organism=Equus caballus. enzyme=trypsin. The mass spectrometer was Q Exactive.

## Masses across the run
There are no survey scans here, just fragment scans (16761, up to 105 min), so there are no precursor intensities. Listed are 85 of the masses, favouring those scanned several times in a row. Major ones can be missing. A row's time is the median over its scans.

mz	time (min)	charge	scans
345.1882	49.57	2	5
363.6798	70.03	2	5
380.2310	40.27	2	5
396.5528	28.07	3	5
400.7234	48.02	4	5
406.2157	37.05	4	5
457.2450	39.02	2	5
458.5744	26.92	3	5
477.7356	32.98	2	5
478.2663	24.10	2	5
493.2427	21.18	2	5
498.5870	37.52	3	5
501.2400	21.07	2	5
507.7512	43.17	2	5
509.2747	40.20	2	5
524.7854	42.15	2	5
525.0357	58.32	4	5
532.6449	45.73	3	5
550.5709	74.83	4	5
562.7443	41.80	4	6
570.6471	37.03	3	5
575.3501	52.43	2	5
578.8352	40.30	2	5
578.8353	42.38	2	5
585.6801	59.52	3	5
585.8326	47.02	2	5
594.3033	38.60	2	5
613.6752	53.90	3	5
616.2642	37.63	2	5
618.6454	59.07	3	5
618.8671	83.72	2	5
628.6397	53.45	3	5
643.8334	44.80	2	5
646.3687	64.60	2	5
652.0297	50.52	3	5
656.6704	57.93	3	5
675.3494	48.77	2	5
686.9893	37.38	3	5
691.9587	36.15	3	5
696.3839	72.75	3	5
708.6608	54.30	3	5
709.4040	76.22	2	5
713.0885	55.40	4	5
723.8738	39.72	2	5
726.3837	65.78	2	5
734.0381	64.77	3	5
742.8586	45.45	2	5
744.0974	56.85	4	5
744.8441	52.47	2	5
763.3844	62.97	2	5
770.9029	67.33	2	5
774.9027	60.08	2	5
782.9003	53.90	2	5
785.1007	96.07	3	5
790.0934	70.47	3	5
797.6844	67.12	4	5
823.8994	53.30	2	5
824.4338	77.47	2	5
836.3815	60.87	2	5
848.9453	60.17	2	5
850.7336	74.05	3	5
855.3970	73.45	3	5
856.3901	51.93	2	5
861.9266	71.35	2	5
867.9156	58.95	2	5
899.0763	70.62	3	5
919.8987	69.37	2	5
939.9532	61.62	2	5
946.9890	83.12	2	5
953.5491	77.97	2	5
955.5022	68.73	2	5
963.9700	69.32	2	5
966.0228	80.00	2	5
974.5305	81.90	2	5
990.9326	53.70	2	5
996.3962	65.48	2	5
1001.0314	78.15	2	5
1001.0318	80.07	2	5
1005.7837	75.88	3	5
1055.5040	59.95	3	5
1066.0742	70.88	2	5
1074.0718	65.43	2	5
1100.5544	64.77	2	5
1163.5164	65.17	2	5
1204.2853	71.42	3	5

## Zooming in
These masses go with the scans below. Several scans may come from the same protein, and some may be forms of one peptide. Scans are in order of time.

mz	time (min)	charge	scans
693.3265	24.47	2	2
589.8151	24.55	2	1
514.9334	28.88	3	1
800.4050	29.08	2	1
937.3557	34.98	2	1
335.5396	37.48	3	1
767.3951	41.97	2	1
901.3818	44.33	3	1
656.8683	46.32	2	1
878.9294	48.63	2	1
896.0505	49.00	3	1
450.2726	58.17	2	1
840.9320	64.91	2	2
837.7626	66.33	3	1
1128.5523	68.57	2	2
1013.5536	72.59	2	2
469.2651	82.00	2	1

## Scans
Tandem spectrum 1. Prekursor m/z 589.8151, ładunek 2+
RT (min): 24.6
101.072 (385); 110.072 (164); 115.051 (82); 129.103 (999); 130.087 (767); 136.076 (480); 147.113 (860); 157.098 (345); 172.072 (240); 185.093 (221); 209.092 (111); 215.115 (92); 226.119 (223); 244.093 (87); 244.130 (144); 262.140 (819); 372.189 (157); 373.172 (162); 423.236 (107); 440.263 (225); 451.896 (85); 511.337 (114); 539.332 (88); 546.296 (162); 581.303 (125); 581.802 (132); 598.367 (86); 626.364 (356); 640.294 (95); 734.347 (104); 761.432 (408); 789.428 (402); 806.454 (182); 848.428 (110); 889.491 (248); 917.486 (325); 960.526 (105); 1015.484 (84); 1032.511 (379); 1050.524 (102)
Peak labels: y1 at 147.113, y2 at 262.140, y5 at 640.294, y9^2+ at 546.296, b2 at 185.093, b4 at 440.263, b5 at 539.332, b6 at 626.364, b7 at 789.428, b8 at 917.486, b9 at 1032.511, y1-H2O at 129.103, y1-NH3 at 130.087, y2-H2O at 244.130, y3-H2O at 372.189, y3-NH3 at 373.172, b4-NH3 at 423.236, b9-NH3 at 1015.484, a2 at 157.098, a5 at 511.337, a6 at 598.367, a7 at 761.432, a8 at 889.491, parent-NH3^2+ at 581.303, QD internal at 244.093, immonium Q at 101.072, immonium Y at 136.076, parent-NH3^2+ isotope at 581.802
Peptide: SPVRVSYQDK (confident)
Protein: SMB domain-containing protein (F6VTD3)

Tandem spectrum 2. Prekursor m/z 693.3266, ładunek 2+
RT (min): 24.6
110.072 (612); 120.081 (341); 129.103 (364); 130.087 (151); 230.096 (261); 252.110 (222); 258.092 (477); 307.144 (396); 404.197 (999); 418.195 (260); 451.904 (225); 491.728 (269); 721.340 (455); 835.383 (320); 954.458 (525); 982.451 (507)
Peak labels: y2 at 307.144, y3 at 404.197, b2 at 252.110, b6 at 721.340, b7 at 835.383, b7^2+ at 418.195, b8 at 982.451, b8^2+ at 491.728, y1-H2O at 129.103, y1-NH3 at 130.087, a8 at 954.458, PC[Carbamidomethyl]-CO internal at 230.096, PC[Carbamidomethyl] internal at 258.092, immonium H at 110.072, immonium F at 120.081
Peptide: HNRTPDNFPC[Carbamidomethyl]K (confident)
Protein: Plasminogen (PLG, A0A9L0SQ87)

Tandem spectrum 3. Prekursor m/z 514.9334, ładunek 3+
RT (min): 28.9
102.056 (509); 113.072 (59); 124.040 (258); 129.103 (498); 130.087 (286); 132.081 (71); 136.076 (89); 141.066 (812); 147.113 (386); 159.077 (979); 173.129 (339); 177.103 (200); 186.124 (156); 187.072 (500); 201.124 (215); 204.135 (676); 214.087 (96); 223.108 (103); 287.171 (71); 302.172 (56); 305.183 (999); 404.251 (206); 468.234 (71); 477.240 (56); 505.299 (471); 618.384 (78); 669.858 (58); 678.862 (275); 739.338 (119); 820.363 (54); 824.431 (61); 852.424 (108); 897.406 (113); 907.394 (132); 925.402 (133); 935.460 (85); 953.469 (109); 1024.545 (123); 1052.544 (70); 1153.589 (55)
Peak labels: y1 at 147.113, y2 at 204.135, y3 at 305.183, y4 at 404.251, y5 at 505.299, y6 at 618.384, y13^2+ at 678.862, b2 at 187.072, b9 at 925.402, y1-H2O at 129.103, y1-NH3 at 130.087, y2-H2O at 186.124, y3-H2O at 287.171, y13-H2O^2+ at 669.858, b8-H2O at 820.363, b9-H2O at 907.394, a2 at 159.077, a9 at 897.406, SI-CO internal at 173.129, SI internal at 201.124, SIT internal at 302.172, immonium E at 102.056, immonium Y at 136.076
Peptide: GESYRGTSSITVTGK (confident)
Protein: Plasminogen (PLG, A0A9L0SQ87)

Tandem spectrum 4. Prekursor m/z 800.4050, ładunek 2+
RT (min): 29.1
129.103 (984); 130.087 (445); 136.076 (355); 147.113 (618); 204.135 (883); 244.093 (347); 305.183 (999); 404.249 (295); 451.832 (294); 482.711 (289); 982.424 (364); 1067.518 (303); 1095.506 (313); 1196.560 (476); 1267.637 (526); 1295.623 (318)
Against scan 3, the neutral mass is about 57.02 Da heavier. Shared peaks include scan 3's y1, y2, y3 and y4. Moved by the same mass: that scan's b2 to 244.093, b9 to 982.424.
Peak labels: y1 at 147.113, y2 at 204.135, y3 at 305.183, y4 at 404.249, b2 at 244.093, b9 at 982.424, b10 at 1095.506, b11 at 1196.560, b12 at 1295.623, y1-H2O at 129.103, y1-NH3 at 130.087, b9-H2O^2+ at 482.711, a10 at 1067.518, a12 at 1267.637, immonium Y at 136.076
Peptide: [Carbamidomethyl]-GESYRGTSSITVTGK (leaning)
Protein: Plasminogen (PLG, A0A9L0SQ87), if the peptide is right

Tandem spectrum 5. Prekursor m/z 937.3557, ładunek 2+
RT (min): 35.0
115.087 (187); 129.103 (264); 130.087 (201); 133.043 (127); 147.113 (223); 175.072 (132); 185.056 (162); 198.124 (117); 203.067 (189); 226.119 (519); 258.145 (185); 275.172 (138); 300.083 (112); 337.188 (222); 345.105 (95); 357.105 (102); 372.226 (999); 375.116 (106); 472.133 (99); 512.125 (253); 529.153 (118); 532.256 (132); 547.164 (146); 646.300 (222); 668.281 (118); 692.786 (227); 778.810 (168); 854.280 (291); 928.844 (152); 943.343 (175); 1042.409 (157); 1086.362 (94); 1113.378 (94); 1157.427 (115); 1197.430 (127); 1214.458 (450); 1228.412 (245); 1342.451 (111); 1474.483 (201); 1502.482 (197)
Peak labels: none made
Peptide: no confident match

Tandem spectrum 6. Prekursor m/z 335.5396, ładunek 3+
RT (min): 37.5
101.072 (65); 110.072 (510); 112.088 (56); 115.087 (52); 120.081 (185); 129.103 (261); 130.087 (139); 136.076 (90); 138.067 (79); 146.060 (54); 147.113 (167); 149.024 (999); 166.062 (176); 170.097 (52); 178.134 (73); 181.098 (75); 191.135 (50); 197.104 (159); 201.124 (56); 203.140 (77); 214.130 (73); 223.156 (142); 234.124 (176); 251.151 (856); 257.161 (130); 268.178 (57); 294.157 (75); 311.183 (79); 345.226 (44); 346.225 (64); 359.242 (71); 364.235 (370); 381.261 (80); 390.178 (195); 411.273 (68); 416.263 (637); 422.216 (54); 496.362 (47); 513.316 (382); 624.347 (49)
Peak labels: y2 at 203.140, y3 at 359.242, y4 at 416.263, y5 at 513.316, y5^2+ at 257.161, b2 at 251.151, b3 at 364.235, y6-NH3 at 624.347, b3-H2O at 346.225, a2 at 223.156, GR internal at 214.130, PGR internal at 311.183, immonium Q at 101.072, immonium H at 110.072, immonium R-NH3 at 112.088
Peptide: LHLQPGRLA (confident)
Protein: Inter-alpha-trypsin inhibitor heavy chain 2 (ITIH2, F7DAF6)

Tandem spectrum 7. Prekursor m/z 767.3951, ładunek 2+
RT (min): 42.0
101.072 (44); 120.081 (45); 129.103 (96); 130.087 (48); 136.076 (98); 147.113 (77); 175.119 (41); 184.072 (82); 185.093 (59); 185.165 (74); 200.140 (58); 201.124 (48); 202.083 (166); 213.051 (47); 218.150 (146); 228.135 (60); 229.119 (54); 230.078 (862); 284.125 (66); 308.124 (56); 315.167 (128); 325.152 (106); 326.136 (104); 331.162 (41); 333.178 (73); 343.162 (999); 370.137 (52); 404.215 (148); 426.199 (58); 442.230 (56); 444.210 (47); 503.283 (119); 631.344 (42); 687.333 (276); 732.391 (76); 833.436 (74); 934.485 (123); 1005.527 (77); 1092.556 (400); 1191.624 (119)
Peak labels: y1 at 147.113, y2 at 218.150, y3 at 333.178, y4 at 404.215, y5 at 503.283, y6 at 631.344, y7 at 732.391, y8 at 833.436, y9 at 934.485, y10 at 1005.527, y11 at 1092.556, y12 at 1191.624, b2 at 230.078, b3 at 343.162, b4 at 442.230, y1-H2O at 129.103, y1-NH3 at 130.087, y2-H2O at 200.140, y2-NH3 at 201.124, b2-NH3 at 213.051, b3-H2O at 325.152, b3-NH3 at 326.136, a2 at 202.083, a3 at 315.167, QV internal at 228.135, DL internal at 229.119, TTQ internal at 331.162, immonium Q at 101.072
Peptide: NDLVSATTTQVADAK (confident)
Protein: Inter-alpha-trypsin inhibitor heavy chain 2 (ITIH2, F7DAF6)

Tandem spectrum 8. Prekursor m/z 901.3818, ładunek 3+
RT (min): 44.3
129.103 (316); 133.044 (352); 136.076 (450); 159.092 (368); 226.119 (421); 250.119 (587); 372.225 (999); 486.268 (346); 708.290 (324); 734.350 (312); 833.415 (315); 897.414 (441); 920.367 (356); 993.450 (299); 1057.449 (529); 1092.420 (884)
Peak labels: y3 at 372.225, y4 at 486.268, y6 at 734.350, y7 at 897.414, y8 at 1057.449, b5 at 708.290, b7 at 920.367, b9 at 1092.420, y1-H2O at 129.103, y7-CH4SO at 833.415, y8-CH4SO at 993.450, a2 at 250.119, PQ internal at 226.119, immonium C(cam) at 133.044, immonium Y at 136.076, immonium W at 159.092
Peptide: NYC[Carbamidomethyl]RNPDGDVNGPWC[Carbamidomethyl]YTM[Oxidation]NPQK (fairly confident)
Protein: Plasminogen (PLG, A0A9L0SQ87)

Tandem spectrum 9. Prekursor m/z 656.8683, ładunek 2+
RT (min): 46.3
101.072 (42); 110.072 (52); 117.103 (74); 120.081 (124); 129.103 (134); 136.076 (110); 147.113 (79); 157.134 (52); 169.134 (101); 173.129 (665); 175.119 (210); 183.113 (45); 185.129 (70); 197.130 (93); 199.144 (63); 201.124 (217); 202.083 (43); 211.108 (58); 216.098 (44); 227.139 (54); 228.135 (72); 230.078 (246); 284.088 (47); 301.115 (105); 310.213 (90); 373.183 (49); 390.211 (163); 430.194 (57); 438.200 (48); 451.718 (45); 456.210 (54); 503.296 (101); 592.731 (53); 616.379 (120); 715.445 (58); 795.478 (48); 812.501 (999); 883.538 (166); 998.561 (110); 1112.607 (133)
Peak labels: y1 at 175.119, y3 at 390.211, y4 at 503.296, y5 at 616.379, y6 at 715.445, y7 at 812.501, y8 at 883.538, y9 at 998.561, y10 at 1112.607, b2 at 201.124, b4 at 430.194, y3-NH3 at 373.183, y7-NH3 at 795.478, b2-H2O at 183.113, a2 at 173.129, PV-CO internal at 169.134, PV internal at 197.130, ND-CO internal at 202.083, SQ internal at 216.098, LN internal at 228.135, ND internal at 230.078, NDA internal at 301.115, PVL internal at 310.213, immonium Q at 101.072
Peptide: SLNDAPVLISQR (confident)
Protein: Complement component C9 (C9, P48770)

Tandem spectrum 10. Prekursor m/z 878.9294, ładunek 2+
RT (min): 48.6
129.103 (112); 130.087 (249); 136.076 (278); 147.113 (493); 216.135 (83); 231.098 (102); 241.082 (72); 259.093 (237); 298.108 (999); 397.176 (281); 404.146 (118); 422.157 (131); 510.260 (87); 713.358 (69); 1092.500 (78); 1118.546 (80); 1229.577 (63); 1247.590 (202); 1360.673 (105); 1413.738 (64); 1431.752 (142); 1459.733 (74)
Peak labels: y1 at 147.113, y2 at 298.108, y3 at 397.176, y4 at 510.260, b2 at 259.093, b3 at 422.157, b9 at 1118.546, b10 at 1247.590, b11 at 1360.673, b12 at 1459.733, y1-H2O at 129.103, y1-NH3 at 130.087, y9-NH3 at 1092.500, b2-H2O at 241.082, b3-H2O at 404.146, b10-H2O at 1229.577, a2 at 231.098, a12 at 1431.752, immonium Y at 136.076
Peptide: EEYLIQRGEEIVC[Trioxidation]K (fairly confident)
Protein: Complement factor H (CFH, F7E3H8)

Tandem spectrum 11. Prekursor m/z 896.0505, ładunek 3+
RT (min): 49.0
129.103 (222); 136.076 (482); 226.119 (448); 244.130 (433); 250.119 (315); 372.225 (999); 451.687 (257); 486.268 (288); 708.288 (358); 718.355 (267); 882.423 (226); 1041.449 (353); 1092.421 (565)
Against scan 8, the neutral mass is about 15.99 Da lighter. Shared peaks include that scan's b5, b9, y3 and y4. Shifted by that mass: that scan's y6 to 718.355, y8 to 1041.449.
Peak labels: y3 at 372.225, y4 at 486.268, y6 at 718.355, y8 at 1041.449, b5 at 708.288, b9 at 1092.421, y1-H2O at 129.103, b7-H2O^2+ at 451.687, a2 at 250.119, PQ internal at 226.119, immonium Y at 136.076
Peptide: NYC[Carbamidomethyl]RNPDGDVNGPWC[Carbamidomethyl]YTMNPQK (fairly confident)
Protein: Plasminogen (PLG, A0A9L0SQ87)

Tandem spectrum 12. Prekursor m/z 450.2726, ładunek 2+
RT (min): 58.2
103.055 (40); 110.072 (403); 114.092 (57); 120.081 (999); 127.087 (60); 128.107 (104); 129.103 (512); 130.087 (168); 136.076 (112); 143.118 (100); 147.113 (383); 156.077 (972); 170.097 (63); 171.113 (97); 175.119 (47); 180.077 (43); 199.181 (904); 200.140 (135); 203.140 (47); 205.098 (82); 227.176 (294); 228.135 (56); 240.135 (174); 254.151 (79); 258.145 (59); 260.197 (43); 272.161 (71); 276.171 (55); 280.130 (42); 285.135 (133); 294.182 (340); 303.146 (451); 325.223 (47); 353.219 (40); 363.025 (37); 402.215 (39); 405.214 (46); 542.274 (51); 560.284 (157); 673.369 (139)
Peak labels: y1 at 156.077, y2 at 303.146, y3 at 402.215, y5 at 560.284, y6 at 673.369, b2 at 227.176, y2-H2O at 285.135, y5-H2O at 542.274, a2 at 199.181, IG-CO internal at 143.118, IG internal at 171.113, GTV-H2O internal at 240.135, IGT-H2O internal at 254.151, GTV internal at 258.145, IGT internal at 272.161, GTVF internal at 405.214, immonium H at 110.072, immonium F at 120.081
Peptide: LLIGTVFH (confident)
Protein: Paraoxonase (PON1, A0A9L0T0M3)

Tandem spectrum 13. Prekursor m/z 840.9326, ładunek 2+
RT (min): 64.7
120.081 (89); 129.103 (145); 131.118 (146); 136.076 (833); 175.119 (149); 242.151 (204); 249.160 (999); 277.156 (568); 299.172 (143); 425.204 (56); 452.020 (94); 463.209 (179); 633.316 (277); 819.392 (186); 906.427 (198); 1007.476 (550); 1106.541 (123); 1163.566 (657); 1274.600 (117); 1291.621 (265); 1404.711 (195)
Peak labels: y1 at 175.119, y4 at 463.209, y6 at 633.316, y7 at 819.392, y8 at 906.427, y9 at 1007.476, y10 at 1106.541, y11 at 1163.566, y12 at 1291.621, y13 at 1404.711, b2 at 277.156, y12-NH3 at 1274.600, a2 at 249.160, LQ internal at 242.151, LQG internal at 299.172, immonium Y at 136.076
Peptide: YILQGVTSWGLGC[Carbamidomethyl]AR (confident)
Protein: Plasminogen (PLG, A0A9L0SQ87)

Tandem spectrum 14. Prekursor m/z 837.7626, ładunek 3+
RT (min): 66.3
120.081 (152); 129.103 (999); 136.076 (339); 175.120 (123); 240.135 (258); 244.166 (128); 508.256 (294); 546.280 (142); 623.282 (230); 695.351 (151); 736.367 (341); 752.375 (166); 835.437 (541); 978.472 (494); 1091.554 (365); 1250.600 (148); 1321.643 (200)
Peak labels: y1 at 175.120, y4 at 508.256, y5 at 623.282, y6 at 736.367, y7 at 835.437, y11 at 1250.600, y12 at 1321.643, b5 at 695.351, b6 at 752.375, b8 at 978.472, b9 at 1091.554, b9^2+ at 546.280, immonium F at 120.081, immonium Y at 136.076
Peptide: VRFYEGPELVADSNVVLDTTMR (confident)
Protein: Cartilage oligomeric matrix protein (COMP, F6U3D3)

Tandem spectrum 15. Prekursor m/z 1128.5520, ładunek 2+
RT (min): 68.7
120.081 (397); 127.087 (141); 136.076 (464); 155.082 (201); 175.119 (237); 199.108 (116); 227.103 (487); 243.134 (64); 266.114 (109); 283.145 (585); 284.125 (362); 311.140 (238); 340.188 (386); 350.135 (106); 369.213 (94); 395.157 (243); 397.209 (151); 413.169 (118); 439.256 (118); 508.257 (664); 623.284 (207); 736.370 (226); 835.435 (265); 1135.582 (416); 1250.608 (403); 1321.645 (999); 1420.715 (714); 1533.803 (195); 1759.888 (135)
Compared with scan 14, the neutral mass is about 255.18 Da lighter. The peaks in common include that scan's y1, y4, y5, y6, y7, y11 and y12.
Peak labels: y1 at 175.119, y4 at 508.257, y5 at 623.284, y6 at 736.370, y7 at 835.435, y10 at 1135.582, y11 at 1250.608, y12 at 1321.645, y13 at 1420.715, y14 at 1533.803, y16 at 1759.888, b2 at 311.140, a2 at 283.145, GP-CO internal at 127.087, GP internal at 155.082, PE-CO internal at 199.108, PE internal at 227.103, EL internal at 243.134, EGP-H2O internal at 266.114, EGP internal at 284.125, PEL internal at 340.188, YEG internal at 350.135, GPEL internal at 397.209, EGPE internal at 413.169, PELV internal at 439.256, immonium F at 120.081, immonium Y at 136.076
Peptide: FYEGPELVADSNVVLDTTMR (confident)
Protein: Cartilage oligomeric matrix protein (COMP, F6U3D3)

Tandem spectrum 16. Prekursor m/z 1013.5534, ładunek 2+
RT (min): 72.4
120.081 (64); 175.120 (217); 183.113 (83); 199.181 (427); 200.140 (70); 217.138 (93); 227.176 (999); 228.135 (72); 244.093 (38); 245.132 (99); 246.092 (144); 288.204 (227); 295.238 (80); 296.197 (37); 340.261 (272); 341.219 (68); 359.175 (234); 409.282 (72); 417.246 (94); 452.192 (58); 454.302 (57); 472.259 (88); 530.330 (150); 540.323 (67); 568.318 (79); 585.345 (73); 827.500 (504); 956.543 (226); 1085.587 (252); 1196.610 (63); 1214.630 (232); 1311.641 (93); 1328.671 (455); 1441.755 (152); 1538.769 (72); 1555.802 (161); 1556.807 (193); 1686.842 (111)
Peak labels: y1 at 175.120, y2 at 288.204, y3 at 417.246, y4 at 530.330, y7 at 827.500, y8 at 956.543, y9 at 1085.587, y10 at 1214.630, y11 at 1328.671, y12 at 1441.755, y13 at 1555.802, y14 at 1686.842, b2 at 227.176, b3 at 340.261, b5 at 585.345, y10-H2O at 1196.610, y11-NH3 at 1311.641, y13-NH3 at 1538.769, b5-NH3 at 568.318, a2 at 199.181, NL-CO internal at 200.140, LM-CO internal at 217.138, NL internal at 228.135, NE internal at 244.093, LM internal at 245.132, MN internal at 246.092, LMN internal at 359.175, LLMN internal at 472.259, y13 isotope at 1556.807
Peptide: ILLMNLNEEEPTVLELR (confident)
Protein: Paraoxonase (PON1, A0A9L0T0M3)

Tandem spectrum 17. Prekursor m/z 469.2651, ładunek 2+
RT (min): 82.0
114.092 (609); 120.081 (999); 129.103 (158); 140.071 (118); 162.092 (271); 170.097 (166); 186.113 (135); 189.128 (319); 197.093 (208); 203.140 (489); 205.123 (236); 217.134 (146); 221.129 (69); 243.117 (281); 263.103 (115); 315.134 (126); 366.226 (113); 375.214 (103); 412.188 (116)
Peak labels: none made
Peptide: unidentified

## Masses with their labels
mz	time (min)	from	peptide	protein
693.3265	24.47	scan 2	HNRTPDNFPC[Carbamidomethyl]K	PLG
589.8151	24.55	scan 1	SPVRVSYQDK	SMB domain-containing protein (F6VTD3)
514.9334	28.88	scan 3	GESYRGTSSITVTGK	PLG
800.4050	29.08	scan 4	[Carbamidomethyl]-GESYRGTSSITVTGK (uncertain)	PLG, if the peptide is right
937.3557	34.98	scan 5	unlabelled	-
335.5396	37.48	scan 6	LHLQPGRLA	ITIH2
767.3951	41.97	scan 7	NDLVSATTTQVADAK	ITIH2
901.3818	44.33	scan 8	NYC[Carbamidomethyl]RNPDGDVNGPWC[Carbamidomethyl]YTM[Oxidation]NPQK	PLG
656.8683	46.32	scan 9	SLNDAPVLISQR	C9
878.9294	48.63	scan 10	EEYLIQRGEEIVC[Trioxidation]K	CFH
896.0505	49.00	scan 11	NYC[Carbamidomethyl]RNPDGDVNGPWC[Carbamidomethyl]YTMNPQK	PLG
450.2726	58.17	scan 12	LLIGTVFH	PON1
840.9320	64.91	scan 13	YILQGVTSWGLGC[Carbamidomethyl]AR	PLG
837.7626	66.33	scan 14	VRFYEGPELVADSNVVLDTTMR	COMP
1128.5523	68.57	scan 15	FYEGPELVADSNVVLDTTMR	COMP
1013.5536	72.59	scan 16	ILLMNLNEEEPTVLELR	PON1
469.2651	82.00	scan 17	unlabelled	-

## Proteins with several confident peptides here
- Scans 2, 3, 8, 11 and 13: 4 peptides of Plasminogen (PLG, A0A9L0SQ87). These scans cover residues 374-384, 449-463, 597-618 and 840-854 of its 878 residues. Scan 4 may belong here too.
- Scans 6 and 7: 2 peptides of Inter-alpha-trypsin inhibitor heavy chain 2 (ITIH2, F7DAF6). These scans cover residues 198-206 and 360-374 of its 946 residues.
- Scans 12 and 16: 2 peptides of Paraoxonase (PON1, A0A9L0T0M3). These scans cover residues 85-101 and 341-348 of its 355 residues.
- Scans 14 and 15: 2 peptides of Cartilage oligomeric matrix protein (COMP, F6U3D3). These scans cover residues 701-722 of its 761 residues.